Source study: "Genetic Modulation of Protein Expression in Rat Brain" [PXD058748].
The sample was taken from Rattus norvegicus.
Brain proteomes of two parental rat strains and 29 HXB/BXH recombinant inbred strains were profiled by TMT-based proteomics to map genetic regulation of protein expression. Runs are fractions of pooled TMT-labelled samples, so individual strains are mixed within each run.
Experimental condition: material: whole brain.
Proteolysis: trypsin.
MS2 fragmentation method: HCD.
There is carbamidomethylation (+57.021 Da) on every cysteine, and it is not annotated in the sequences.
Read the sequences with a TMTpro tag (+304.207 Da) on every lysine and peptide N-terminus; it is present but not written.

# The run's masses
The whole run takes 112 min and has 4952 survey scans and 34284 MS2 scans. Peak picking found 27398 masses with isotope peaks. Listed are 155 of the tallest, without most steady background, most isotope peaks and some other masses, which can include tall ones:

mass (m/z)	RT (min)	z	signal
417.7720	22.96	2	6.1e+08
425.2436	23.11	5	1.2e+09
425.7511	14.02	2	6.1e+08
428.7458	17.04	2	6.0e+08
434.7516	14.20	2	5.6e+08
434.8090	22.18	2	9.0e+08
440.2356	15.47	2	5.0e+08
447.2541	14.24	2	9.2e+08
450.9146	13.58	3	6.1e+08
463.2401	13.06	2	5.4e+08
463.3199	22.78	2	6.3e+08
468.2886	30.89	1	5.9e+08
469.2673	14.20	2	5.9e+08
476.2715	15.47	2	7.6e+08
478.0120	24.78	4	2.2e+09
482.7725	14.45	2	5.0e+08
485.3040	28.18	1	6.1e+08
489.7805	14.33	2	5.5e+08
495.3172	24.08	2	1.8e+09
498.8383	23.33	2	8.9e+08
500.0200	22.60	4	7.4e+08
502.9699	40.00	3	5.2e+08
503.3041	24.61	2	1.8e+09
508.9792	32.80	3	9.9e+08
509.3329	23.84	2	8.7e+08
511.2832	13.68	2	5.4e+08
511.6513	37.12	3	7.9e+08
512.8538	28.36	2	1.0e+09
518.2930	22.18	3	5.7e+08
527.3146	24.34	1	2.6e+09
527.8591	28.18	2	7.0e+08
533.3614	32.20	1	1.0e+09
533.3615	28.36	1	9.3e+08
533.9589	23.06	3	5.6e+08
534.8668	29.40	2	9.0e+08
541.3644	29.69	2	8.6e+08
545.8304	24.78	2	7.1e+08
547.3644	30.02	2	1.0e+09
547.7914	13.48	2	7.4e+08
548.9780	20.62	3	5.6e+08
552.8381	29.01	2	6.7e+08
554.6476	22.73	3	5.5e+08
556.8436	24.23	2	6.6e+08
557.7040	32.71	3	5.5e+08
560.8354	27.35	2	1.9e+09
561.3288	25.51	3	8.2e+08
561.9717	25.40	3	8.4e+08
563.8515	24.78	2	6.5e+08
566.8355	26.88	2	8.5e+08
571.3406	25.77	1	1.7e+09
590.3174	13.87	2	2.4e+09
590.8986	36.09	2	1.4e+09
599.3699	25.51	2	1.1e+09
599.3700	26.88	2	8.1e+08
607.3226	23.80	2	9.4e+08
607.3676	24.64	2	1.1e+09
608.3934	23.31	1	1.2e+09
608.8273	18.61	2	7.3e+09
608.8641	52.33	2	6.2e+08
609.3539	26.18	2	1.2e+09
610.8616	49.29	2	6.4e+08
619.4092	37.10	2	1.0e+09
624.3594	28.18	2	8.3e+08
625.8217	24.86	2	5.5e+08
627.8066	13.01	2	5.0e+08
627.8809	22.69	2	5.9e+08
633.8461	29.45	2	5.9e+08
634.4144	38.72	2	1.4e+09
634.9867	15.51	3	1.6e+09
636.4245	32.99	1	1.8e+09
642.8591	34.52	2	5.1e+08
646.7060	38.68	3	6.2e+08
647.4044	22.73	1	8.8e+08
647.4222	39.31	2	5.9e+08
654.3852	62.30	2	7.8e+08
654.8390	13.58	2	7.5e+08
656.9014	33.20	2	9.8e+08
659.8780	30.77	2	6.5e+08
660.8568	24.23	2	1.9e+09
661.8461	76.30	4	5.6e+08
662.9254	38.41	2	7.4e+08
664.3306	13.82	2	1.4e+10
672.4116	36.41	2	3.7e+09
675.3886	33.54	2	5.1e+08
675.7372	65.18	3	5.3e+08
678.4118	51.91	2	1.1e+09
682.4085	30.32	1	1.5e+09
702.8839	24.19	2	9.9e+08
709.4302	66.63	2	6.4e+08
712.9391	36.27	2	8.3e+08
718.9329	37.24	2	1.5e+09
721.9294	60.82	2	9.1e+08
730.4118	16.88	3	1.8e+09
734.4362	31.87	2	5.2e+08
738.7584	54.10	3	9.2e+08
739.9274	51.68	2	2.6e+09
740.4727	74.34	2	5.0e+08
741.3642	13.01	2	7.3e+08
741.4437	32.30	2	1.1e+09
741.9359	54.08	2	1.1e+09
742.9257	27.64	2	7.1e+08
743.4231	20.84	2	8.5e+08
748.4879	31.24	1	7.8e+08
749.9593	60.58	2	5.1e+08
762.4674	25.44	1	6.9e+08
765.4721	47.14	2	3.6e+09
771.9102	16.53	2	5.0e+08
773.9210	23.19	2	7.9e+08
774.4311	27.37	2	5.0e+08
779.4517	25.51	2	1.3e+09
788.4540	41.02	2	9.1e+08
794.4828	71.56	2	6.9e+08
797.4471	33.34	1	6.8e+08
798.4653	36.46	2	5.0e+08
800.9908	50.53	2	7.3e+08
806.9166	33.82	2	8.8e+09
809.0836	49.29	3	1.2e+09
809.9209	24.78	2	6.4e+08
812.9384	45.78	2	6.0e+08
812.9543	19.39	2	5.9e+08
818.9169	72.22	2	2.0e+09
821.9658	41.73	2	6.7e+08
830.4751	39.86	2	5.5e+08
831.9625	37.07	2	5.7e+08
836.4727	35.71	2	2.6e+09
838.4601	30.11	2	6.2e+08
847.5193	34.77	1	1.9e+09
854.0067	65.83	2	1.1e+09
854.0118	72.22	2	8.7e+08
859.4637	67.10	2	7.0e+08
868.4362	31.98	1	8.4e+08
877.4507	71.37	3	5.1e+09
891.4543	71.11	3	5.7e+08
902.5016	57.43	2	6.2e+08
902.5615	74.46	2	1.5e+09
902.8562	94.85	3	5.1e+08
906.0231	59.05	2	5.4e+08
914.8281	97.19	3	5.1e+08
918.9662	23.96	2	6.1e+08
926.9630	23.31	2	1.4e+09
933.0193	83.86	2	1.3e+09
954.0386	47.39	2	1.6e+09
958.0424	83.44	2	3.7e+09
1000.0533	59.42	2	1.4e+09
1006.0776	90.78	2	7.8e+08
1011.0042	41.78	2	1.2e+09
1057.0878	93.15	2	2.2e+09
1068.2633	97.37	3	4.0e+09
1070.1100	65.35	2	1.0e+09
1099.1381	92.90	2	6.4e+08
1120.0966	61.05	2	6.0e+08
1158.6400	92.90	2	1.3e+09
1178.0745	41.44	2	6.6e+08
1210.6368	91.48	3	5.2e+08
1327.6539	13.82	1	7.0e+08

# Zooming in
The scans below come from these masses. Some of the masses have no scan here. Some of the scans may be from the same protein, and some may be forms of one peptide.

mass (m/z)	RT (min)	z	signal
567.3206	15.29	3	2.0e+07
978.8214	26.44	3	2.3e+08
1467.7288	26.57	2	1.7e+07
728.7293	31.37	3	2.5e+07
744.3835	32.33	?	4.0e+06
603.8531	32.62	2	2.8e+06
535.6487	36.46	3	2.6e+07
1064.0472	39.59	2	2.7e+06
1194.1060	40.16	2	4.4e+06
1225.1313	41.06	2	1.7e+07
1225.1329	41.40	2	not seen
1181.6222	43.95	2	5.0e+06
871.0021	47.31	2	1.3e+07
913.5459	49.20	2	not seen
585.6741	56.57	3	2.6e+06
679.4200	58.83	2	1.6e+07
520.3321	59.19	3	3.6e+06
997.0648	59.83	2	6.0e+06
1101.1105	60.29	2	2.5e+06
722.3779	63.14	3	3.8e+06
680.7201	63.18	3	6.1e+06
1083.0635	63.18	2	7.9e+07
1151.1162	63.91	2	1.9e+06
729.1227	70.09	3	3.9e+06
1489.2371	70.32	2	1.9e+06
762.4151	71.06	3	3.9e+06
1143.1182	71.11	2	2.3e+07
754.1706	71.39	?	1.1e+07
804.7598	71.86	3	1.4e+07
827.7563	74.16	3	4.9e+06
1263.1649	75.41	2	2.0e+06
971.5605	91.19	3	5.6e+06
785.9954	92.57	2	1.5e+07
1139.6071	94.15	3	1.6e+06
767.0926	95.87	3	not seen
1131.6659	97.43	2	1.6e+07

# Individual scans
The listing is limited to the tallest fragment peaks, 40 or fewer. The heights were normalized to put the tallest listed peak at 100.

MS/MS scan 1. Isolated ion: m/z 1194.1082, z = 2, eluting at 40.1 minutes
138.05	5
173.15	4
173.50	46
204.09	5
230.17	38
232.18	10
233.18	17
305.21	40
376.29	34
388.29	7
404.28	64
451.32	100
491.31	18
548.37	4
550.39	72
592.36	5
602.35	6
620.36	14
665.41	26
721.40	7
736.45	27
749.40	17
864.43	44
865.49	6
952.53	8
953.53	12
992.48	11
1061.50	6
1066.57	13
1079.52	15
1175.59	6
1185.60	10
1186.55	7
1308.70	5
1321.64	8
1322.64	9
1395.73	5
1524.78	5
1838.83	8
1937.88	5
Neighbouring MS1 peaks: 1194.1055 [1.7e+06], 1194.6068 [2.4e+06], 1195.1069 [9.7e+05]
What each peak is: 451.32 is y1, 550.39 is y2, 665.41 is y3, 736.45 is y4, 865.49 is y5, 952.53 is y6, 1066.57 is y7, 1308.70 is y9, 1395.73 is y10, 404.28 is b1, 491.31 is b2, 620.36 is b3, 749.40 is b4, 864.43 is b5, 992.48 is b6, 1079.52 is b7, 1321.64 is b9, 602.35 is b3-H2O, 1061.50 is b7-H2O, 376.29 is a1, 592.36 is a3, 721.40 is a4, 1185.60 is p-NH3^2+, 305.21 is tag ion, 1322.64 is b9 isotope
Proposed sequence: VSEEDQSLENSEADVK
Estimated confidence: 0.99
Protein: ATP-binding cassette sub-family A member 2 (Abca2, Q9ESR9)

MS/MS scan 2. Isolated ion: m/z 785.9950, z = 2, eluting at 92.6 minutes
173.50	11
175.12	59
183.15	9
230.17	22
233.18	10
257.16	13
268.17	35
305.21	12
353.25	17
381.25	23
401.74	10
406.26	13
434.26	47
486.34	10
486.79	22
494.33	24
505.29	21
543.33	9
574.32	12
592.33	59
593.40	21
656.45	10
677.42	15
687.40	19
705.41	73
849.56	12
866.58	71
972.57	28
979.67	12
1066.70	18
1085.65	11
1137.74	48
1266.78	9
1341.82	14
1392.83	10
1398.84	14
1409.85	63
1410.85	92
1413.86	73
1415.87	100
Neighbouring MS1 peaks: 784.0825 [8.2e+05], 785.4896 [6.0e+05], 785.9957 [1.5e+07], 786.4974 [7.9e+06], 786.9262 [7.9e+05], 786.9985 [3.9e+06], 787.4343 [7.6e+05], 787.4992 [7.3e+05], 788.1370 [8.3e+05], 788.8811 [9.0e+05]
What each peak is: 175.12 is y1, 486.34 is y4, 656.45 is y6, 866.58 is y8, 979.67 is y9, 1066.70 is y10, 1137.74 is y11, 434.26 is b1, 505.29 is b2, 592.33 is b3, 705.41 is b4, 972.57 is b7, 1085.65 is b8, 257.16 is y2-NH3, 849.56 is y8-NH3, 574.32 is b3-H2O, 687.40 is b4-H2O, 406.26 is a1, 677.42 is a4, 268.17 is internal PLG, 381.25 is internal IPLG, 494.33 is internal PLGIL, 593.40 is internal PLGILV, 305.21 is tag ion
Proposed sequence: EASIPLGILVVR
Estimated confidence: 0.99
Protein: Diacylglycerol kinase iota (Dgki, F1MAB7)

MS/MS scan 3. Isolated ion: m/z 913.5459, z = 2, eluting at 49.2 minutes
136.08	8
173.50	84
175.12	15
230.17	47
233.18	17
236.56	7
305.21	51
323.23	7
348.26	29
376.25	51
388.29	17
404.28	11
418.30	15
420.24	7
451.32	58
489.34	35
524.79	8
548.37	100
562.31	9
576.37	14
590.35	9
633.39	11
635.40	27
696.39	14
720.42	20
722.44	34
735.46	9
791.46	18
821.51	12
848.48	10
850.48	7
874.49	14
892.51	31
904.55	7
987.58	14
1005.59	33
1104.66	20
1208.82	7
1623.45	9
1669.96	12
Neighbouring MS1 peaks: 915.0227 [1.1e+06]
What each peak is: 451.32 is y1, 548.37 is y2, 635.40 is y3, 722.44 is y4, 821.51 is y5, 376.25 is b1, 489.34 is b2, 576.37 is b3, 633.39 is b4, 720.42 is b5, 791.46 is b6, 892.51 is b7, 1005.59 is b8, 1104.66 is b9, 874.49 is b7-H2O, 987.58 is b8-H2O, 348.26 is a1, 904.55 is p-H2O^2+, 305.21 is tag ion
Proposed sequence: ALSGSATLVSSPK
Estimated confidence: 0.99
Protein: Transmembrane and coiled-coil domain family 2 (Tmcc2, D3ZE26)

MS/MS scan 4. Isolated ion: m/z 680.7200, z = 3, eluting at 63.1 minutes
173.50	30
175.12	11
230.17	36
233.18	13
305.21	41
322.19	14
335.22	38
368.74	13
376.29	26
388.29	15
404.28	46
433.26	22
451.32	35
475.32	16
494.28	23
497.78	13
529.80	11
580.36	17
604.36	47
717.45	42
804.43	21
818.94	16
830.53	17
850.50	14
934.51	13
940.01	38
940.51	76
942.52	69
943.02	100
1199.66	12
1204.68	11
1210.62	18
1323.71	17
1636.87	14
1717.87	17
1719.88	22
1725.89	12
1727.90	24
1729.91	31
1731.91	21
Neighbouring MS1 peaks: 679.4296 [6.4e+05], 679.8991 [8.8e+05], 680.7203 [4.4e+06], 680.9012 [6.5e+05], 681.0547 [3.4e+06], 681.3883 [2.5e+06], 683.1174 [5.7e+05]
What each peak is: 451.32 is y1, 580.36 is y2, 368.74 is y3^2+, 433.26 is y4^2+, 497.78 is y5^2+, 1210.62 is y7, 1323.71 is y8, 1636.87 is y11, 818.94 is y11^2+, 404.28 is b1, 475.32 is b2, 604.36 is b3, 717.45 is b4, 830.53 is b5, 376.29 is a1, 305.21 is tag ion
Proposed sequence: VAELLSEEEREK
Estimated confidence: 0.99
Protein: Janus kinase and microtubule interacting protein 3 (Jakmip3, D3ZXX4)

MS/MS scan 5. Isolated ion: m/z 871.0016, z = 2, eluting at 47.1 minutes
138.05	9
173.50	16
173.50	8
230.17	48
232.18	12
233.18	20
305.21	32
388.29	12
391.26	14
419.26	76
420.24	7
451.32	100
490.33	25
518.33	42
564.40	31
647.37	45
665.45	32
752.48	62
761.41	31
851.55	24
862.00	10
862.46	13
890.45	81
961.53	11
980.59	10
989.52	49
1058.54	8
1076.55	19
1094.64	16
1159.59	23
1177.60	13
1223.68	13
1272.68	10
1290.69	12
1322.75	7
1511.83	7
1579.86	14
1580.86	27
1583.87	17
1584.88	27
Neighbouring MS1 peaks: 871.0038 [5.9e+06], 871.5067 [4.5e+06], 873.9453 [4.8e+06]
What each peak is: 451.32 is y1, 564.40 is y2, 665.45 is y3, 752.48 is y4, 851.55 is y5, 980.59 is y6, 1094.64 is y7, 1223.68 is y8, 1322.75 is y9, 419.26 is b1, 518.33 is b2, 647.37 is b3, 761.41 is b4, 890.45 is b5, 989.52 is b6, 1076.55 is b7, 1177.60 is b8, 1290.69 is b9, 1058.54 is b7-H2O, 1159.59 is b8-H2O, 1272.68 is b9-H2O, 391.26 is a1, 490.33 is a2, 862.46 is a5, 961.53 is a6, 862.00 is p-H2O^2+, 305.21 is tag ion
Proposed sequence: NVENEVSTLK
Estimated confidence: 0.99
Protein: Rho-associated protein kinase 1 (Rock1, Q63644)

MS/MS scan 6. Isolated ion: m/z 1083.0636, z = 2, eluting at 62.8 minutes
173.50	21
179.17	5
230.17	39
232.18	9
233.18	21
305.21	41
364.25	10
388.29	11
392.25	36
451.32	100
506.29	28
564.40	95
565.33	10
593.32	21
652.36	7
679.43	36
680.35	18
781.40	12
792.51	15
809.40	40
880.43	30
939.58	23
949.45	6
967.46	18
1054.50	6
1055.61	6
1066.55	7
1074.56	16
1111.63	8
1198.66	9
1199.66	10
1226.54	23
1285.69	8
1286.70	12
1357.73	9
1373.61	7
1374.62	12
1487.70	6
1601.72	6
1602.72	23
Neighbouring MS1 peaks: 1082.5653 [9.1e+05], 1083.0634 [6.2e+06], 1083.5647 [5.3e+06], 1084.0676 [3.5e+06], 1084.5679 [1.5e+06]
What each peak is: 451.32 is y1, 564.40 is y2, 679.43 is y3, 792.51 is y4, 939.58 is y5, 1111.63 is y7, 1198.66 is y8, 1285.69 is y9, 392.25 is b1, 506.29 is b2, 593.32 is b3, 680.35 is b4, 809.40 is b5, 880.43 is b6, 967.46 is b7, 1054.50 is b8, 1226.54 is b10, 1373.61 is b11, 1601.72 is b13, 949.45 is b7-H2O, 364.25 is a1, 565.33 is a3, 652.36 is a4, 781.40 is a5, 1074.56 is p-NH3^2+, 305.21 is tag ion, 1199.66 is y8 isotope, 1286.70 is y9 isotope
Proposed sequence: SNSSEASSGDFLDLK
Estimated confidence: 0.99
Protein: Jupiter microtubule associated homolog 1 (Jpt1, Q6AXU6)

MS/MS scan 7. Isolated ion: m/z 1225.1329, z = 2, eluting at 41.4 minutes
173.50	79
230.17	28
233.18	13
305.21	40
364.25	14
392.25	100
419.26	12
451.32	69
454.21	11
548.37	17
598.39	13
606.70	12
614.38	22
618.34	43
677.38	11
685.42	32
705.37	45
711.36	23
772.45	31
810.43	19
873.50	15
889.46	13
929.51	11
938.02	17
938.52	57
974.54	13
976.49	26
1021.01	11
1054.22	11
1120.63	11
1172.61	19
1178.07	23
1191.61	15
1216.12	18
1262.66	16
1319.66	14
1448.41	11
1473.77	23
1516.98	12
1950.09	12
What each peak is: 451.32 is y1, 598.39 is y2, 685.42 is y3, 772.45 is y4, 873.50 is y5, 974.54 is y6, 1473.77 is y11, 392.25 is b1, 618.34 is b3, 705.37 is b4, 889.46 is b6, 976.49 is b7, 1172.61 is b9, 364.25 is a1, 677.38 is a4, 1216.12 is p-H2O^2+, 305.21 is tag ion
Proposed sequence: SPESPSSPVSSETTSSFK
Estimated confidence: 0.99
Protein: A-kinase anchor protein 12 (Akap12, Q5QD51)

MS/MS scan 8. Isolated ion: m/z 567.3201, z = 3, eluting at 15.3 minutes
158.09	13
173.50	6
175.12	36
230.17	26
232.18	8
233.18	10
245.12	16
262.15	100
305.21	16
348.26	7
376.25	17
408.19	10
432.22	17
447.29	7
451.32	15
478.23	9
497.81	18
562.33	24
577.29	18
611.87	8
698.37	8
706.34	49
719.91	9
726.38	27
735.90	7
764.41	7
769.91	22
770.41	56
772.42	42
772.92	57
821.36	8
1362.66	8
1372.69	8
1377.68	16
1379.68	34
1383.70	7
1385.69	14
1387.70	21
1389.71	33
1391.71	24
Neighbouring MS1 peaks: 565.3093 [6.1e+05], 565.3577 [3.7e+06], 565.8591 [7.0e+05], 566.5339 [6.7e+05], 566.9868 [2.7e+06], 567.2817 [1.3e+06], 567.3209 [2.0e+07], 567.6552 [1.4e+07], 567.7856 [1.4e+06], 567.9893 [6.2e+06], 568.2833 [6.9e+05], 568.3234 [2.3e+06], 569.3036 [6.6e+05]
What each peak is: 175.12 is y1, 262.15 is y2, 478.23 is y4, 577.29 is y5, 706.34 is y6, 821.36 is y7, 376.25 is b1, 447.29 is b2, 497.81 is b4^2+, 562.33 is b5^2+, 611.87 is b6^2+, 719.91 is b8^2+, 158.09 is y1-NH3, 245.12 is y2-NH3, 348.26 is a1, 305.21 is tag ion
Proposed sequence: AAKDEVSESR
Estimated confidence: 0.99
Protein: Neurofilament light polypeptide (Nefl, P19527)

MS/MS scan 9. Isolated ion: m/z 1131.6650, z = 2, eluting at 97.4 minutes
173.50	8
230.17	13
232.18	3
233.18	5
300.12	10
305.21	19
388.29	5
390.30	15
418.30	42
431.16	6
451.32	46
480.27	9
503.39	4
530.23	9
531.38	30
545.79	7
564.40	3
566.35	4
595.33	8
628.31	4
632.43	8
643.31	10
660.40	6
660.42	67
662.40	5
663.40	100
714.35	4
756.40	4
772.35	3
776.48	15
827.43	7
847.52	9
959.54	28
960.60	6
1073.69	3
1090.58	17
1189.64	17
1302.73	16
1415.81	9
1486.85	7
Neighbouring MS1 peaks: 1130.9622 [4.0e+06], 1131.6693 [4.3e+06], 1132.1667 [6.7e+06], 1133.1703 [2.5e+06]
What each peak is: 451.32 is y1, 566.35 is y2, 663.40 is y3, 776.48 is y4, 847.52 is y5, 960.60 is y6, 1073.69 is y7, 418.30 is b1, 531.38 is b2, 660.42 is b3, 959.54 is b6, 1090.58 is b7, 1189.64 is b8, 1302.73 is b9, 1415.81 is b10, 1486.85 is b11, 390.30 is a1, 503.39 is a2, 632.43 is a3, 300.12 is internal PSD, 431.16 is internal PSDM, 530.23 is internal PSDMV, 643.31 is internal PSDMVL, 305.21 is tag ion
Proposed sequence: LLEPSDMVLLAIPDK
Estimated confidence: 0.99
Protein: EH domain binding protein 1 (Ehbp1, F1LVX2)

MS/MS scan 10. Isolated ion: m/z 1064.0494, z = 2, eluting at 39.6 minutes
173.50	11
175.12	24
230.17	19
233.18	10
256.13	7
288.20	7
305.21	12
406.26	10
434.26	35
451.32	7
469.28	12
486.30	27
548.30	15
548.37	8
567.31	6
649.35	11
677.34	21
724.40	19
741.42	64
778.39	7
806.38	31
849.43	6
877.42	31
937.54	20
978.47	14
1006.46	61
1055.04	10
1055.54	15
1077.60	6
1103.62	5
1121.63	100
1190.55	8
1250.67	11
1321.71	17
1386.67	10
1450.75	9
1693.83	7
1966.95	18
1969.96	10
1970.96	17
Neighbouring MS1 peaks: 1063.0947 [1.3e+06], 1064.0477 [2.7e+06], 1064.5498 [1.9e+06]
What each peak is: 175.12 is y1, 288.20 is y2, 486.30 is y4, 741.42 is y7, 937.54 is y9, 469.28 is y9^2+, 1121.63 is y11, 1250.67 is y12, 1321.71 is y13, 1450.75 is y14, 1693.83 is y16, 434.26 is b1, 548.30 is b2, 677.34 is b3, 806.38 is b4, 877.42 is b5, 1006.46 is b6, 1190.55 is b8, 1386.67 is b10, 724.40 is y7-NH3, 1103.62 is y11-H2O, 406.26 is a1, 649.35 is a3, 778.39 is a4, 849.43 is a5, 978.47 is a6, 1055.04 is p-H2O^2+, 1055.54 is p-NH3^2+, 256.13 is internal PGT, 567.31 is internal PGTPTL, 305.21 is tag ion
Proposed sequence: ENEEAEPSPVPGTPTLR
Estimated confidence: 0.99
Protein: ATP-binding cassette subfamily C member 4 (Abcc4, F1M3J4)

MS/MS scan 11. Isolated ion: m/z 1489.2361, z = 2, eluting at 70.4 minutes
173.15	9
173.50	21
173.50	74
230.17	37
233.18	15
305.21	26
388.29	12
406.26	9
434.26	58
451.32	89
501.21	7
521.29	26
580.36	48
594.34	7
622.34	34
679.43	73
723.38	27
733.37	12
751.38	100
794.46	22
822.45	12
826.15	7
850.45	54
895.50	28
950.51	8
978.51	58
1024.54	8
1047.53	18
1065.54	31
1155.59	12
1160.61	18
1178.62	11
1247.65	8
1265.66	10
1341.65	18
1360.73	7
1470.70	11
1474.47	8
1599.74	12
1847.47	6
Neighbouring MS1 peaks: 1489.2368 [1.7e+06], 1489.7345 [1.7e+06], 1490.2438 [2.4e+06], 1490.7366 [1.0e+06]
What each peak is: 451.32 is y1, 580.36 is y2, 679.43 is y3, 794.46 is y4, 895.50 is y5, 1024.54 is y6, 1155.59 is y7, 1341.65 is y9, 1470.70 is y10, 1599.74 is y11, 434.26 is b1, 521.29 is b2, 622.34 is b3, 751.38 is b4, 850.45 is b5, 978.51 is b6, 1065.54 is b7, 1178.62 is b8, 1265.66 is b9, 733.37 is b4-H2O, 1047.53 is b7-H2O, 1160.61 is b8-H2O, 1247.65 is b9-H2O, 1360.73 is b10-H2O, 406.26 is a1, 594.34 is a3, 723.38 is a4, 822.45 is a5, 950.51 is a6, 305.21 is tag ion
Proposed sequence: ESTEVQSLSLEEGEMETDVEK
Estimated confidence: 0.99
Protein: A-kinase anchor protein 12 (Akap12, Q5QD51)

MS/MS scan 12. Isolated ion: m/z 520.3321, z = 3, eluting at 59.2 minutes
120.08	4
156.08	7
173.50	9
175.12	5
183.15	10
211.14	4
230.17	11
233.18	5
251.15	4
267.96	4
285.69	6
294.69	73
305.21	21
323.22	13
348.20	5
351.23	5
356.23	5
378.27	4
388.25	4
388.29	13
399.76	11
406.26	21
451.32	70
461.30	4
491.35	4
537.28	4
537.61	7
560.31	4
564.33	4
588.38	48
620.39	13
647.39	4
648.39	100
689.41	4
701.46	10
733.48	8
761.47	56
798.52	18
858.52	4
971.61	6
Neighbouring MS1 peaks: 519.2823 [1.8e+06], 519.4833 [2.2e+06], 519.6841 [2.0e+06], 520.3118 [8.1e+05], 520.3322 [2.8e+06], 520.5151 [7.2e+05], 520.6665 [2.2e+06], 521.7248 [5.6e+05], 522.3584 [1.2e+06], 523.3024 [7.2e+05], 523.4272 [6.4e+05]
What each peak is: 451.32 is y1, 588.38 is y2, 294.69 is y2^2+, 701.46 is y3, 351.23 is y3^2+, 798.52 is y4, 399.76 is y4^2+, 406.26 is b1, 648.39 is b3, 761.47 is b4, 858.52 is b5, 971.61 is b6, 378.27 is a1, 491.35 is a2, 620.39 is a3, 733.48 is a4, 183.15 is internal LP-CO, 211.14 is internal LP, 251.15 is internal LH, 348.20 is internal PLH, 305.21 is tag ion
Proposed sequence: TLELPLHK
Estimated confidence: 0.99
Protein: UTP14A small subunit processome component (Utp14a, A0A8I6AJ81)

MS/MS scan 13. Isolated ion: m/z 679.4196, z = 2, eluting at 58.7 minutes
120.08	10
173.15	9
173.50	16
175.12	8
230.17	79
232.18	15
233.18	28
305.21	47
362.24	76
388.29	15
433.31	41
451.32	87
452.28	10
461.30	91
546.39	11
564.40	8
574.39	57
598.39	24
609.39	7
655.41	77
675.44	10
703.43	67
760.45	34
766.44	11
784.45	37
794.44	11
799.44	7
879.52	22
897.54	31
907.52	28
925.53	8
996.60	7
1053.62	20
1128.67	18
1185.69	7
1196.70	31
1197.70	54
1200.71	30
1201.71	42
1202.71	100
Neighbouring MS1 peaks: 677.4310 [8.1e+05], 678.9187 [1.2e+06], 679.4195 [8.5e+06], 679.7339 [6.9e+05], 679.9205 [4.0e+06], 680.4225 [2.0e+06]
What each peak is: 451.32 is y1, 598.39 is y2, 655.41 is y3, 784.45 is y4, 897.54 is y5, 996.60 is y6, 362.24 is b1, 461.30 is b2, 574.39 is b3, 703.43 is b4, 760.45 is b5, 907.52 is b6, 766.44 is y4-H2O, 879.52 is y5-H2O, 433.31 is a2, 546.39 is a3, 675.44 is a4, 120.08 is Imm-F, 305.21 is tag ion
Proposed sequence: GVLEGFK
Estimated confidence: 0.99
Protein: Transforming, acidic coiled-coil containing protein 1 (Tacc1, A0ABK0LGK2)

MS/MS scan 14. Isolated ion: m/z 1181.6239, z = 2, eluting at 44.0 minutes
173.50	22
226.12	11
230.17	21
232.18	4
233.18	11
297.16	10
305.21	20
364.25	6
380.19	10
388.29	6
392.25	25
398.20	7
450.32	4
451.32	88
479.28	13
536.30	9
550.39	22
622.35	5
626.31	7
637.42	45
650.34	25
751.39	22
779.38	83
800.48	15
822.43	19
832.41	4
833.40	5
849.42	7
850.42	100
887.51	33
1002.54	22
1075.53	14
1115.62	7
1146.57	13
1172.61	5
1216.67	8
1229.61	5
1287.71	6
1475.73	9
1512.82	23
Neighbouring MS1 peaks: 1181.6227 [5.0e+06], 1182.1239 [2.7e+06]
What each peak is: 451.32 is y1, 550.39 is y2, 637.42 is y3, 800.48 is y4, 887.51 is y5, 1002.54 is y6, 1115.62 is y7, 1216.67 is y8, 1287.71 is y9, 1512.82 is y11, 392.25 is b1, 479.28 is b2, 536.30 is b3, 650.34 is b4, 779.38 is b5, 850.42 is b6, 1075.53 is b8, 1146.57 is b9, 1475.73 is b12, 832.41 is b6-H2O, 833.40 is b6-NH3, 1229.61 is b10-H2O, 364.25 is a1, 622.35 is a4, 751.39 is a5, 822.43 is a6, 1172.61 is p-H2O^2+, 226.12 is internal PQ, 297.16 is internal APQ, 398.20 is internal PQAT, 626.31 is internal PQATID, 305.21 is tag ion
Proposed sequence: SSGNEAPQATIDSYSVK
Estimated confidence: 0.99
Protein: Transforming, acidic coiled-coil containing protein 1 (Tacc1, A0ABK0LGK2)

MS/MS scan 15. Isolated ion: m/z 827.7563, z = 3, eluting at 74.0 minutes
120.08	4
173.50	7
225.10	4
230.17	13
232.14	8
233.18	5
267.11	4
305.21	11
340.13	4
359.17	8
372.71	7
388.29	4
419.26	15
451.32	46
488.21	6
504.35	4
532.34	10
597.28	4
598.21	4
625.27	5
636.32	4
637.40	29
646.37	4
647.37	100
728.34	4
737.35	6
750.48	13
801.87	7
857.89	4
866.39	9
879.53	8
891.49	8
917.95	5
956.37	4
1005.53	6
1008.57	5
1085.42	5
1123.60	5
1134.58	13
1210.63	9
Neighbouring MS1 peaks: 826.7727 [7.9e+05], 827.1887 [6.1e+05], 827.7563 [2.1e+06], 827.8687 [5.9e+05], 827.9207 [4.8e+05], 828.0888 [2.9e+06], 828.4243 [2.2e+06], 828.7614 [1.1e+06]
What each peak is: 451.32 is y1, 637.40 is y2, 750.48 is y3, 879.53 is y4, 1008.57 is y5, 1123.60 is y6, 1210.63 is y7, 917.95 is y12^2+, 419.26 is b1, 532.34 is b2, 647.37 is b3, 891.49 is b5, 1005.53 is b6, 1134.58 is b7, 636.32 is b8^2+, 737.35 is b10^2+, 801.87 is b11^2+, 866.39 is b12^2+, 728.34 is b10-H2O^2+, 857.89 is b12-NH3^2+, 504.35 is a2, 225.10 is internal HS, 267.11 is internal EH, 340.13 is internal HSD, 359.17 is internal PFN, 488.21 is internal PFNE, 625.27 is internal PFNEH, 120.08 is Imm-F, 305.21 is tag ion
Proposed sequence: NLDPFNEHSDEELWK
Estimated confidence: 0.99
Protein: ATP-binding cassette subfamily C member 4 (Abcc4, F1M3J4)

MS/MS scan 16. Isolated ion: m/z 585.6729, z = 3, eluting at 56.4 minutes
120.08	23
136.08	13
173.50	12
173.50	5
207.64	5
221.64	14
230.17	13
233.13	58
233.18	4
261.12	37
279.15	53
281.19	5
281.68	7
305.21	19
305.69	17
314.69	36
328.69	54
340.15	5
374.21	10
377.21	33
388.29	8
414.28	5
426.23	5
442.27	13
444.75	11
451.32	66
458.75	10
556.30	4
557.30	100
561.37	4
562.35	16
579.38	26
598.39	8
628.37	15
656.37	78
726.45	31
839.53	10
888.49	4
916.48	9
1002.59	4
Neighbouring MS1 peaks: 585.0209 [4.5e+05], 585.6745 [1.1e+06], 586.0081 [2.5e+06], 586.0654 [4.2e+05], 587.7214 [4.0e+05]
What each peak is: 451.32 is y1, 579.38 is y2, 726.45 is y3, 839.53 is y4, 1002.59 is y5, 442.27 is b1, 221.64 is b1^2+, 557.30 is b2, 279.15 is b2^2+, 656.37 is b3, 328.69 is b3^2+, 377.21 is b4^2+, 916.48 is b5, 458.75 is b5^2+, 561.37 is y2-H2O, 562.35 is y2-NH3, 281.68 is y2-NH3^2+, 414.28 is a1, 628.37 is a3, 888.49 is a5, 233.13 is internal PY-CO, 261.12 is internal PY, 374.21 is internal PYL, 120.08 is Imm-F, 136.08 is Imm-Y, 305.21 is tag ion
Proposed sequence: HDVPYLFQK
Estimated confidence: 0.99
Protein: N-acetylaspartylglutamate synthase (Rimkla, D4A7C3)

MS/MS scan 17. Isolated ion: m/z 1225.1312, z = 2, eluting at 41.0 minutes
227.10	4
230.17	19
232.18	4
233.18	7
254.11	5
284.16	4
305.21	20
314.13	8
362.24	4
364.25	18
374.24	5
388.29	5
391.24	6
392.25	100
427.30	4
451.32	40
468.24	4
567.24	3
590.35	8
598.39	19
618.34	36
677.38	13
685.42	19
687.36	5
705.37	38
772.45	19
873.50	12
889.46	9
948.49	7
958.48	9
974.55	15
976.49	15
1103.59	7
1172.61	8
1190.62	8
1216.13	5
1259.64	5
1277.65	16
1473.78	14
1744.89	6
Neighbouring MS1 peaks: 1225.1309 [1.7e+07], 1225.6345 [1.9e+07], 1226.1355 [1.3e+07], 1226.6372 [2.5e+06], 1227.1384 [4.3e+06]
Same precursor as scan 7 and at about the same time. Shared peaks include that scan's b9, y1, y2, y3, y4, y5, y6 and y11.
What each peak is: 451.32 is y1, 598.39 is y2, 685.42 is y3, 772.45 is y4, 873.50 is y5, 974.55 is y6, 1103.59 is y7, 1190.62 is y8, 1277.65 is y9, 1473.78 is y11, 1744.89 is y14, 392.25 is b1, 618.34 is b3, 705.37 is b4, 889.46 is b6, 976.49 is b7, 1172.61 is b9, 1259.64 is b10, 687.36 is b4-H2O, 958.48 is b7-H2O, 364.25 is a1, 590.35 is a3, 677.38 is a4, 948.49 is a7, 1216.13 is p-H2O^2+, 227.10 is internal PE, 284.16 is internal SPV, 314.13 is internal PES, 468.24 is internal PSSPV, 305.21 is tag ion
Proposed sequence: SPESPSSPVSSETTSSFK
Estimated confidence: 0.99
Protein: A-kinase anchor protein 12 (Akap12, Q5QD51)

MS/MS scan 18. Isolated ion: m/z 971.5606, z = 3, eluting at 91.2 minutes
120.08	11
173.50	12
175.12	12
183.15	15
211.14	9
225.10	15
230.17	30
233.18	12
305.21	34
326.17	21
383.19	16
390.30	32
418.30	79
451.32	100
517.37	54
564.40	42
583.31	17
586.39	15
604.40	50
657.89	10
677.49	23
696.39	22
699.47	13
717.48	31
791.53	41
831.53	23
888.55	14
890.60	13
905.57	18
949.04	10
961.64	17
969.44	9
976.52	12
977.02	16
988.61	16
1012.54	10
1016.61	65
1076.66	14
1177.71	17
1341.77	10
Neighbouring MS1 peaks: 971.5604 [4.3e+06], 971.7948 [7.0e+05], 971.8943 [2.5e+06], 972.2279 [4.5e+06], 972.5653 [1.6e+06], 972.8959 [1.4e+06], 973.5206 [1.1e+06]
What each peak is: 451.32 is y1, 564.40 is y2, 677.49 is y3, 791.53 is y4, 890.60 is y5, 961.64 is y6, 1076.66 is y7, 1177.71 is y8, 657.89 is y9^2+, 949.04 is y15^2+, 418.30 is b1, 517.37 is b2, 604.40 is b3, 717.48 is b4, 831.53 is b5, 888.55 is b6, 1016.61 is b7, 1341.77 is b10, 976.52 is b16^2+, 586.39 is b3-H2O, 699.47 is b4-H2O, 390.30 is a1, 988.61 is a7, 183.15 is internal PL-CO, 211.14 is internal PL, 225.10 is internal SH, 326.17 is internal PLD, 383.19 is internal PLDG, 583.31 is internal PLDGLS, 305.21 is tag ion, 977.02 is b16^2+ isotope
Proposed sequence: IVSINGQPLDGLSHTDAVNLLK
Estimated confidence: 0.99
Protein: InaD-like protein (Patj, F1MAD2)

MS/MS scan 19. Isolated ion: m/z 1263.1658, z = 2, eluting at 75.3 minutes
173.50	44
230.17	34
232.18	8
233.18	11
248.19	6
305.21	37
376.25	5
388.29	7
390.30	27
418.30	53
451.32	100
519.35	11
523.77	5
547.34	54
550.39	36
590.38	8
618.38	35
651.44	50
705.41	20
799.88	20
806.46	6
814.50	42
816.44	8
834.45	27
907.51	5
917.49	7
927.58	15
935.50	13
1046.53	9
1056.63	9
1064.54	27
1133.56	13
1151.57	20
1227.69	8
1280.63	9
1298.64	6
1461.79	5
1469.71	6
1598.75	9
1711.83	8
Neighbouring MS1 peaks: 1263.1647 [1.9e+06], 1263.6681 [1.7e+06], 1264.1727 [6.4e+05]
What each peak is: 451.32 is y1, 550.39 is y2, 651.44 is y3, 814.50 is y4, 927.58 is y5, 1056.63 is y6, 1227.69 is y8, 1461.79 is y10, 418.30 is b1, 547.34 is b2, 618.38 is b3, 705.41 is b4, 834.45 is b5, 935.50 is b6, 1064.54 is b7, 1151.57 is b8, 1298.64 is b9, 1469.71 is b11, 1598.75 is b12, 1711.83 is b13, 816.44 is b5-H2O, 917.49 is b6-H2O, 1046.53 is b7-H2O, 1133.56 is b8-H2O, 1280.63 is b9-H2O, 390.30 is a1, 519.35 is a2, 590.38 is a3, 806.46 is a5, 907.51 is a6, 305.21 is tag ion
Proposed sequence: LEASETESFGNEIYTVK
Estimated confidence: 0.99
Protein: mRNA cap guanine-N(7) methyltransferase (Rnmt, Q5U2U7)

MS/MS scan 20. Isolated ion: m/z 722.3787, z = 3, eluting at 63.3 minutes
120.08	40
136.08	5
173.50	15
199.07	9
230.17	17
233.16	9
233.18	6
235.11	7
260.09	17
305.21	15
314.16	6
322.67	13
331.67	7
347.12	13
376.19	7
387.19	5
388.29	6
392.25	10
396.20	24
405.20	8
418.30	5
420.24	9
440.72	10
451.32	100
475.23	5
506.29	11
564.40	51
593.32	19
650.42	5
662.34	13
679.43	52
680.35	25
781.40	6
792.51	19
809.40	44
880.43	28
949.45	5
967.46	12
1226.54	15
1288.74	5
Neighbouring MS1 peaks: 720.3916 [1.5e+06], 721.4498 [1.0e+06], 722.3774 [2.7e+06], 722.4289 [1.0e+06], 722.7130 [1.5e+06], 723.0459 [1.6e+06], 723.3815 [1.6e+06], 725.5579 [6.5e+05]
The same neutral mass as scan 6, in a different charge state and at about the same time. The peaks in common include scan 6's b5, b6, b7, b10, y1, y2, y3 and y4.
What each peak is: 451.32 is y1, 564.40 is y2, 679.43 is y3, 792.51 is y4, 392.25 is b1, 506.29 is b2, 593.32 is b3, 680.35 is b4, 809.40 is b5, 880.43 is b6, 967.46 is b7, 1226.54 is b10, 662.34 is b4-H2O, 949.45 is b7-H2O, 781.40 is a5, 260.09 is internal SGD, 347.12 is internal SSGD, 376.19 is internal DFL, 120.08 is Imm-F, 305.21 is tag ion
Proposed sequence: SNSSEASSGDFLDLK
Estimated confidence: 0.99
Protein: Jupiter microtubule associated homolog 1 (Jpt1, Q6AXU6)

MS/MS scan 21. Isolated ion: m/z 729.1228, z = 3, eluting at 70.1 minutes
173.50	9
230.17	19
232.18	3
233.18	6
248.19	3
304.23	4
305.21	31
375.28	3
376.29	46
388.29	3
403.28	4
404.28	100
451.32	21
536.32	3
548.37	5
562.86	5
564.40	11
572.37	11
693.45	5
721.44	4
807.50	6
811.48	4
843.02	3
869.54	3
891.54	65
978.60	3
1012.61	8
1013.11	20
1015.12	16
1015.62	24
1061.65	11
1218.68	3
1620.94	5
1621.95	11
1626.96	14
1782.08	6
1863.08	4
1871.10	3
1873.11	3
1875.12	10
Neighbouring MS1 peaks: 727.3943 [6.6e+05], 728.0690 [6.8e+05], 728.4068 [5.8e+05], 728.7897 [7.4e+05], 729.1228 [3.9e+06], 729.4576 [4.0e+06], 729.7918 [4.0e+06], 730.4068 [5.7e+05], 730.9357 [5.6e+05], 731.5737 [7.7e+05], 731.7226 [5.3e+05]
What each peak is: 451.32 is y1, 564.40 is y2, 693.45 is y3, 1061.65 is y7, 807.50 is y12^2+, 843.02 is y13^2+, 1782.08 is y14, 891.54 is y14^2+, 404.28 is b1, 572.37 is b3, 869.54 is b6, 562.86 is b8^2+, 1621.95 is b13, 811.48 is b13^2+, 376.29 is a1, 305.21 is tag ion
Proposed sequence: VPAPTVVRPSALELK
Estimated confidence: 0.99
Protein: Formin-like 1 (Fmnl1, A0A8I5ZYX6)

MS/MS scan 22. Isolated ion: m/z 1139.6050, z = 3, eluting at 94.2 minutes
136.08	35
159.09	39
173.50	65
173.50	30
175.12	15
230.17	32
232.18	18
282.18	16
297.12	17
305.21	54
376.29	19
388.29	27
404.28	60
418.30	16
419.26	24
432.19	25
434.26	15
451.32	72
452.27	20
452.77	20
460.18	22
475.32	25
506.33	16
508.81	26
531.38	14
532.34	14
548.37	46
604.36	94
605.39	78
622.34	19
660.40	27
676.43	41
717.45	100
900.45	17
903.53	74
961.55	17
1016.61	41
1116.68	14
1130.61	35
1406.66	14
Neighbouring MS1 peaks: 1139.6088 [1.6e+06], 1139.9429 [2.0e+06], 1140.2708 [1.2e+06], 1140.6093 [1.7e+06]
What each peak is: 451.32 is y1, 548.37 is y2, 605.39 is y3, 676.43 is y4, 900.45 is y14^2+, 404.28 is b1, 475.32 is b2, 604.36 is b3, 717.45 is b4, 903.53 is b5, 1016.61 is b6, 376.29 is a1, 159.09 is Imm-W, 305.21 is tag ion
Proposed sequence: VAEIWIVSLSSQPIDHEDSAMQAGPK
Estimated confidence: 0.90
Protein: Phosphofurin acidic cluster sorting protein 2 (Pacs2, D3ZJG4)

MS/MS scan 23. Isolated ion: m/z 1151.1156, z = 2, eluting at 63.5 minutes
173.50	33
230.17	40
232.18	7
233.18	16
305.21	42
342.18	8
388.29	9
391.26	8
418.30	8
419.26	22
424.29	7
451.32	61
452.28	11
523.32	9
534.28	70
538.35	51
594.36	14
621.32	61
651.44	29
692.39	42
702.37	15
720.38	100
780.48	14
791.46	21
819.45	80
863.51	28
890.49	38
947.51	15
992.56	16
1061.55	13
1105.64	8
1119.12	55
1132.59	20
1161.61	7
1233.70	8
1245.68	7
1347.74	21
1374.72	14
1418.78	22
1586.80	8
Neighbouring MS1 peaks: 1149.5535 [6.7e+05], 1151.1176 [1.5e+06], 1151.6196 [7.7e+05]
What each peak is: 451.32 is y1, 538.35 is y2, 651.44 is y3, 780.48 is y4, 419.26 is b1, 534.28 is b2, 621.32 is b3, 720.38 is b4, 819.45 is b5, 890.49 is b6, 947.51 is b7, 1061.55 is b9, 1132.59 is b10, 1245.68 is b11, 1374.72 is b12, 863.51 is y5-CH4SO, 992.56 is y6-CH4SO, 1105.64 is y7-CH4SO, 1233.70 is y9-CH4SO, 1347.74 is y11-CH4SO, 1418.78 is y12-CH4SO, 702.37 is b4-H2O, 1586.80 is b14-CH4SO, 391.26 is a1, 692.39 is a4, 791.46 is a5, 1119.12 is p-CH4SO^2+, 305.21 is tag ion
Proposed sequence: NDSVVAGGGAIEM[+15.9949]ELSK
Estimated confidence: 0.99
Protein: T-complex protein 1 subunit eta (Cct7, A0A8I6AR12)

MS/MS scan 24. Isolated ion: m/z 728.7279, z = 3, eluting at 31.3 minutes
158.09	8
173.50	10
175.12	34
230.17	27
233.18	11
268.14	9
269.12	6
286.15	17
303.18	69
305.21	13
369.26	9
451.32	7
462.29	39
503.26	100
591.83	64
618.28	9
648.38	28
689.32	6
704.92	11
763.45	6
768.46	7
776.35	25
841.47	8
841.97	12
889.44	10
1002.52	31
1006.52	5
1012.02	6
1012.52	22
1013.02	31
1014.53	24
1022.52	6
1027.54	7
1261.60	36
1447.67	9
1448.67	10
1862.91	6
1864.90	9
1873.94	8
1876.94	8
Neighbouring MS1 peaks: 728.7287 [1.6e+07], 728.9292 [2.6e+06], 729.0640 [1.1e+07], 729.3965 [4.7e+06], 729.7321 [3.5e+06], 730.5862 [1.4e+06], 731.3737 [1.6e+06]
What each peak is: 175.12 is y1, 303.18 is y2, 503.26 is y4, 618.28 is y5, 689.32 is y6, 776.35 is y7, 889.44 is y8, 1002.52 is y9, 1261.60 is y12, 1447.67 is y14, 369.26 is b1^2+, 462.29 is b3^2+, 591.83 is b6^2+, 648.38 is b7^2+, 704.92 is b8^2+, 841.47 is b11^2+, 158.09 is y1-NH3, 286.15 is y2-NH3, 305.21 is tag ion, 841.97 is b11^2+ isotope, 1448.67 is y14 isotope
Proposed sequence: KADGSDLISADAEQR
Estimated confidence: 0.99
Protein: PEX5-related protein (Pex5l, Q925N3)

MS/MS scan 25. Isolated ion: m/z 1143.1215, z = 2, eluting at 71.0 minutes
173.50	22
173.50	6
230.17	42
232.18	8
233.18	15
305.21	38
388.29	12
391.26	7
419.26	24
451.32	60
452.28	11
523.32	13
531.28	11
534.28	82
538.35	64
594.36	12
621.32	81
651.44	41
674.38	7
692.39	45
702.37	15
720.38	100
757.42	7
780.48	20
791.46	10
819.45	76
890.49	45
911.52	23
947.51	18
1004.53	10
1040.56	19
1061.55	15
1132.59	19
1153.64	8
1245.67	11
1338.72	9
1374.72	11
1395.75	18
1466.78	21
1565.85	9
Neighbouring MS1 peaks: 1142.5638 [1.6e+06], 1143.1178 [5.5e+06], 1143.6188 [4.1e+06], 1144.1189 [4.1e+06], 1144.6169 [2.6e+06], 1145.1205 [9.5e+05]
Relative to scan 23, the neutral mass is about 15.99 Da lighter. Shared peaks include scan 23's b9, b10, b11, b12, y1, y2, y3 and y4.
What each peak is: 451.32 is y1, 538.35 is y2, 651.44 is y3, 780.48 is y4, 911.52 is y5, 1040.56 is y6, 1153.64 is y7, 1338.72 is y10, 1395.75 is y11, 1466.78 is y12, 1565.85 is y13, 419.26 is b1, 534.28 is b2, 621.32 is b3, 720.38 is b4, 819.45 is b5, 890.49 is b6, 947.51 is b7, 1004.53 is b8, 1061.55 is b9, 1132.59 is b10, 1245.67 is b11, 1374.72 is b12, 702.37 is b4-H2O, 391.26 is a1, 692.39 is a4, 791.46 is a5, 305.21 is tag ion
Proposed sequence: NDSVVAGGGAIEMELSK
Estimated confidence: 0.99
Protein: T-complex protein 1 subunit eta (Cct7, A0A8I6AR12)

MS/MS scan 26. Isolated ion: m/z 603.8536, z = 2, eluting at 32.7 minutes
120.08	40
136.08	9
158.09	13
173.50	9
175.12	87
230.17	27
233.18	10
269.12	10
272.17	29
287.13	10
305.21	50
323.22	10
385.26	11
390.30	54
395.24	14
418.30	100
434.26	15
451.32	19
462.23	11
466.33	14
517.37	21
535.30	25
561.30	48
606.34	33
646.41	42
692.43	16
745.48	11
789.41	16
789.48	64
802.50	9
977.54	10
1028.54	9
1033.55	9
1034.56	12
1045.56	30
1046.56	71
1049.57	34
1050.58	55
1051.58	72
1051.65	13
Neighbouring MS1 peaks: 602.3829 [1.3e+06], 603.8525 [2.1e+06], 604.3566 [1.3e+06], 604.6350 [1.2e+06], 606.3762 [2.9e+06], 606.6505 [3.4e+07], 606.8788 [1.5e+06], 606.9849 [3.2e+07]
What each peak is: 175.12 is y1, 462.23 is y4, 561.30 is y5, 789.41 is y7, 418.30 is b1, 517.37 is b2, 646.41 is b3, 745.48 is b4, 802.50 is b5, 158.09 is y1-NH3, 287.13 is y2-NH3, 390.30 is a1, 305.21 is tag ion
Proposed sequence: LVEVGTER
Estimated confidence: 0.99
Protein: G-protein coupled receptor-associated sorting protein 1 (Gprasp1, Q920R4)

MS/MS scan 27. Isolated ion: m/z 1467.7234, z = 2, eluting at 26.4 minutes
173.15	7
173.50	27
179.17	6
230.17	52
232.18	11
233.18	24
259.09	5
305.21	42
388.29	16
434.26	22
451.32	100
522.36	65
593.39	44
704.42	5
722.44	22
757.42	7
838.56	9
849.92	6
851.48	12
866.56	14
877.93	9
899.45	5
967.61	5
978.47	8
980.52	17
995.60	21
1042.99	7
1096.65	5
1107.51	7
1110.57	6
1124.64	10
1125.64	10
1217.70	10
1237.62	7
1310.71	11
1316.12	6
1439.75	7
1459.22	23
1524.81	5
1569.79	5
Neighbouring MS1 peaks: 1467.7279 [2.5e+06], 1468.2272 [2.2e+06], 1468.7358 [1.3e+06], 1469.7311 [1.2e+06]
What each peak is: 451.32 is y1, 522.36 is y2, 593.39 is y3, 722.44 is y4, 851.48 is y5, 980.52 is y6, 1237.62 is y9, 434.26 is b1, 866.56 is b2, 995.60 is b3, 1124.64 is b4, 1310.71 is b6, 1439.75 is b7, 877.93 is b10^2+, 704.42 is y4-H2O, 838.56 is a2, 967.61 is a3, 1096.65 is a4, 1459.22 is p-NH3^2+, 259.09 is internal EE, 305.21 is tag ion, 1125.64 is b4 isotope
Proposed sequence: EKEEGEEEEGAEEEEAAK
Estimated confidence: 0.99
Protein: Neurofilament light polypeptide (Nefl, P19527)

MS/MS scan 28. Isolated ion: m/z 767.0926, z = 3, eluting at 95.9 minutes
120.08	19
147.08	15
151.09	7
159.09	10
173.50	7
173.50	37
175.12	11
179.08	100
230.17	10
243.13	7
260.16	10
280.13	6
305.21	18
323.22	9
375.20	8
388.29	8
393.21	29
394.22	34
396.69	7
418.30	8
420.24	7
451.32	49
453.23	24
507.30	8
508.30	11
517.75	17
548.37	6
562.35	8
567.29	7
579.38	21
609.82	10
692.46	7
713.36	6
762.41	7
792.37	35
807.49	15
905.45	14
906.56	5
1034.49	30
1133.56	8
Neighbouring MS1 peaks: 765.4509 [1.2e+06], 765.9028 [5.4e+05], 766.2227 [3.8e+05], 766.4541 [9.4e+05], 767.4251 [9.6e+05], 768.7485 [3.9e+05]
What each peak is: 451.32 is y1, 579.38 is y2, 692.46 is y3, 807.49 is y4, 906.56 is y5, 420.24 is b1, 792.37 is b4, 905.45 is b5, 1034.49 is b6, 1133.56 is b7, 562.35 is y2-NH3, 120.08 is Imm-F, 305.21 is tag ion
Proposed sequence: DEENLEVFLVDLQK
Estimated confidence: 0.99
Protein: InaD-like protein (Patj, F1MAD2)

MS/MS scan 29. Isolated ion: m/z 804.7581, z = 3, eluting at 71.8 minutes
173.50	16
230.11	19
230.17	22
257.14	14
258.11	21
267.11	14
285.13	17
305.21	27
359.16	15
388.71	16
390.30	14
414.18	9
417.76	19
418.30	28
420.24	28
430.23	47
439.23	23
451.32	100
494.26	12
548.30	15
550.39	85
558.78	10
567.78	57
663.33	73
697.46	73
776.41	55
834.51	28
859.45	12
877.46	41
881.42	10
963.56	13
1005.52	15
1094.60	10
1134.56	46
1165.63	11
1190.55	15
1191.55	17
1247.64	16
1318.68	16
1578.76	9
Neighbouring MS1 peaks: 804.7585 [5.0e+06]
What each peak is: 451.32 is y1, 550.39 is y2, 697.46 is y3, 834.51 is y4, 417.76 is y4^2+, 963.56 is y5, 1094.60 is y6, 1165.63 is y7, 420.24 is b1, 548.30 is b2, 663.33 is b3, 776.41 is b4, 877.46 is b5, 1005.52 is b6, 1134.56 is b7, 1247.64 is b8, 1318.68 is b9, 1578.76 is b11, 859.45 is b5-H2O, 230.11 is internal TQ, 257.14 is internal HF-CO, 258.11 is internal QE, 267.11 is internal EH, 285.13 is internal HF, 359.16 is internal TQE, 414.18 is internal EHF, 305.21 is tag ion
Proposed sequence: DQDLTQEIAMEHFVK
Estimated confidence: 0.99
Protein: A kinase (PRKA) anchor protein 8-like (Akap8l, A0A9K3Y6N0)

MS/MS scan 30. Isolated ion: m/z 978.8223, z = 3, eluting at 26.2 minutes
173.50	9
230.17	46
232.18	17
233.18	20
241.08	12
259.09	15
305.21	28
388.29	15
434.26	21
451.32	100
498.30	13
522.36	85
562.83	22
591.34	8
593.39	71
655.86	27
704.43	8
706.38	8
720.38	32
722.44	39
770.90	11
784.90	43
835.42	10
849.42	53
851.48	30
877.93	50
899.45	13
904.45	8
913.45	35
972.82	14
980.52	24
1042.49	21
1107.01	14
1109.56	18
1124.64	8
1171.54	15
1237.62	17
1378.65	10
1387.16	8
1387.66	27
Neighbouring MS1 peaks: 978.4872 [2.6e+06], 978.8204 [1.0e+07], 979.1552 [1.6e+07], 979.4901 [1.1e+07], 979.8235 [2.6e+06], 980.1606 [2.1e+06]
The same neutral mass as scan 27, in a different charge state and at about the same time. Recurring here: scan 27's b10^2+, y1, y2, y3, y4, y5, y6 and y9.
What each peak is: 451.32 is y1, 522.36 is y2, 593.39 is y3, 722.44 is y4, 851.48 is y5, 980.52 is y6, 1109.56 is y7, 1237.62 is y9, 434.26 is b1, 498.30 is b3^2+, 1124.64 is b4, 562.83 is b4^2+, 591.34 is b5^2+, 655.86 is b6^2+, 720.38 is b7^2+, 784.90 is b8^2+, 849.42 is b9^2+, 877.93 is b10^2+, 913.45 is b11^2+, 1042.49 is b13^2+, 1107.01 is b14^2+, 1171.54 is b15^2+, 704.43 is y4-H2O, 904.45 is b11-H2O^2+, 972.82 is p-H2O^3+, 241.08 is internal EE-H2O, 259.09 is internal EE, 305.21 is tag ion
Proposed sequence: EKEEGEEEEGAEEEEAAK
Estimated confidence: 0.99
Protein: Neurofilament light polypeptide (Nefl, P19527)

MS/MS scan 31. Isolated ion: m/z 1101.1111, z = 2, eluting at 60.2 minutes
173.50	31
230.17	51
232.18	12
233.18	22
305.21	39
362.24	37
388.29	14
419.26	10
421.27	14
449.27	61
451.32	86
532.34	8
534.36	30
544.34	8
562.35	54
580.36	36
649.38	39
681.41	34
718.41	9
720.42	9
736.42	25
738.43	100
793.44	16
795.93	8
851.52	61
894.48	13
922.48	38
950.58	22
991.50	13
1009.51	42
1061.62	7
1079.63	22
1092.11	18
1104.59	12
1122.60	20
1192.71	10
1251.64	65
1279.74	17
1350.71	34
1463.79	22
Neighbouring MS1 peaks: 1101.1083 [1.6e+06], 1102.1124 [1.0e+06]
What each peak is: 451.32 is y1, 580.36 is y2, 681.41 is y3, 738.43 is y4, 851.52 is y5, 950.58 is y6, 1079.63 is y7, 1192.71 is y8, 1279.74 is y9, 362.24 is b1, 449.27 is b2, 562.35 is b3, 649.38 is b4, 736.42 is b5, 793.44 is b6, 922.48 is b7, 1009.51 is b8, 1122.60 is b9, 1251.64 is b10, 1350.71 is b11, 1463.79 is b12, 720.42 is y4-H2O, 1061.62 is y7-H2O, 544.34 is b3-H2O, 718.41 is b5-H2O, 991.50 is b8-H2O, 1104.59 is b9-H2O, 421.27 is a2, 534.36 is a3, 894.48 is a7, 1092.11 is p-H2O^2+, 305.21 is tag ion
Proposed sequence: GSISSGESIEVLGTEK
Estimated confidence: 0.99
Protein: SMCR8-C9orf72 complex subunit (Smcr8, D3ZJR6)

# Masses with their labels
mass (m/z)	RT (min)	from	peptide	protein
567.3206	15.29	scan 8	AAKDEVSESR	Nefl
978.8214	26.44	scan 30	EKEEGEEEEGAEEEEAAK	Nefl
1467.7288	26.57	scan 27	EKEEGEEEEGAEEEEAAK	Nefl
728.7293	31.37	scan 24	KADGSDLISADAEQR	Pex5l
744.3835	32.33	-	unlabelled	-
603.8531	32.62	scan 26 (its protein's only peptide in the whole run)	LVEVGTER	Gprasp1 (rests on one peptide)
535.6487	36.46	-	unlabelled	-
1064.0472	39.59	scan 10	ENEEAEPSPVPGTPTLR	Abcc4
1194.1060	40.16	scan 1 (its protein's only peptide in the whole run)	VSEEDQSLENSEADVK	Abca2 (rests on one peptide)
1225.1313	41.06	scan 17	SPESPSSPVSSETTSSFK	Akap12
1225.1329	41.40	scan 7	SPESPSSPVSSETTSSFK	Akap12
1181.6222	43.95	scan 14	SSGNEAPQATIDSYSVK	Tacc1
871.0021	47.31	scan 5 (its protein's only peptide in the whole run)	NVENEVSTLK	Rock1 (rests on one peptide)
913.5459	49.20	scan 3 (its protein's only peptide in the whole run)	ALSGSATLVSSPK	Tmcc2 (rests on one peptide)
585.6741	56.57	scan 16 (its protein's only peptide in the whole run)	HDVPYLFQK	Rimkla (rests on one peptide)
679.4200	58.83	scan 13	GVLEGFK	Tacc1
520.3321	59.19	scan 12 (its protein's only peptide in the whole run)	TLELPLHK	Utp14a (rests on one peptide)
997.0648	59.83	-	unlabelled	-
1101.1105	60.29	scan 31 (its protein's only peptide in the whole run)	GSISSGESIEVLGTEK	Smcr8 (rests on one peptide)
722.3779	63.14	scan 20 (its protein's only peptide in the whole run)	SNSSEASSGDFLDLK	Jpt1 (rests on one peptide)
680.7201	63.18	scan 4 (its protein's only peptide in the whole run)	VAELLSEEEREK	Jakmip3 (rests on one peptide)
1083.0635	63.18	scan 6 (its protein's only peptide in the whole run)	SNSSEASSGDFLDLK	Jpt1 (rests on one peptide)
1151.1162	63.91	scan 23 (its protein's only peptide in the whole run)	NDSVVAGGGAIEM[+15.9949]ELSK	Cct7 (rests on one peptide)
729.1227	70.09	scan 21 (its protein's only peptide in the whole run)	VPAPTVVRPSALELK	Fmnl1 (rests on one peptide)
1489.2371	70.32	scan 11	ESTEVQSLSLEEGEMETDVEK	Akap12
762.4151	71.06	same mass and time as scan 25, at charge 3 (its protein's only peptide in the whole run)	NDSVVAGGGAIEMELSK	Cct7 (rests on one peptide)
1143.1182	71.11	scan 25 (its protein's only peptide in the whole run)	NDSVVAGGGAIEMELSK	Cct7 (rests on one peptide)
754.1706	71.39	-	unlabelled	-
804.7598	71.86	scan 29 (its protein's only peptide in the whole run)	DQDLTQEIAMEHFVK	Akap8l (rests on one peptide)
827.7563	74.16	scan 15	NLDPFNEHSDEELWK	Abcc4
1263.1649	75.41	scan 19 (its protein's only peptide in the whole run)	LEASETESFGNEIYTVK	Rnmt (rests on one peptide)
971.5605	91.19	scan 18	IVSINGQPLDGLSHTDAVNLLK	Patj
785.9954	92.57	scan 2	EASIPLGILVVR	Dgki
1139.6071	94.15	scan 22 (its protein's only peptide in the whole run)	VAEIWIVSLSSQPIDHEDSAMQAGPK	Pacs2 (rests on one peptide)
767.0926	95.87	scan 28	DEENLEVFLVDLQK	Patj
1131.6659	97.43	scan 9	LLEPSDMVLLAIPDK	Ehbp1

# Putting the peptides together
- Scans 7, 11 and 17: 2 peptides of A-kinase anchor protein 12 (Akap12, Q5QD51). These scans cover residues 268-285 and 1281-1301 of its 1687 residues.
- Scans 8, 27 and 30: 2 peptides of Neurofilament light polypeptide (Nefl, P19527). These scans cover residues 301-310 and 483-500 of its 542 residues.
- Scans 10 and 15: 2 peptides of ATP-binding cassette subfamily C member 4 (Abcc4, F1M3J4). These scans cover residues 634-650 and 1134-1148 of its 1325 residues.
- Scans 13 and 14: 2 peptides of Transforming, acidic coiled-coil containing protein 1 (Tacc1, A0ABK0LGK2). These scans cover residues 139-155 and 688-694 of its 793 residues.
- Scans 18 and 28: 2 peptides of InaD-like protein (Patj, F1MAD2). These scans cover residues 1562-1575 and 1762-1783 of its 1836 residues.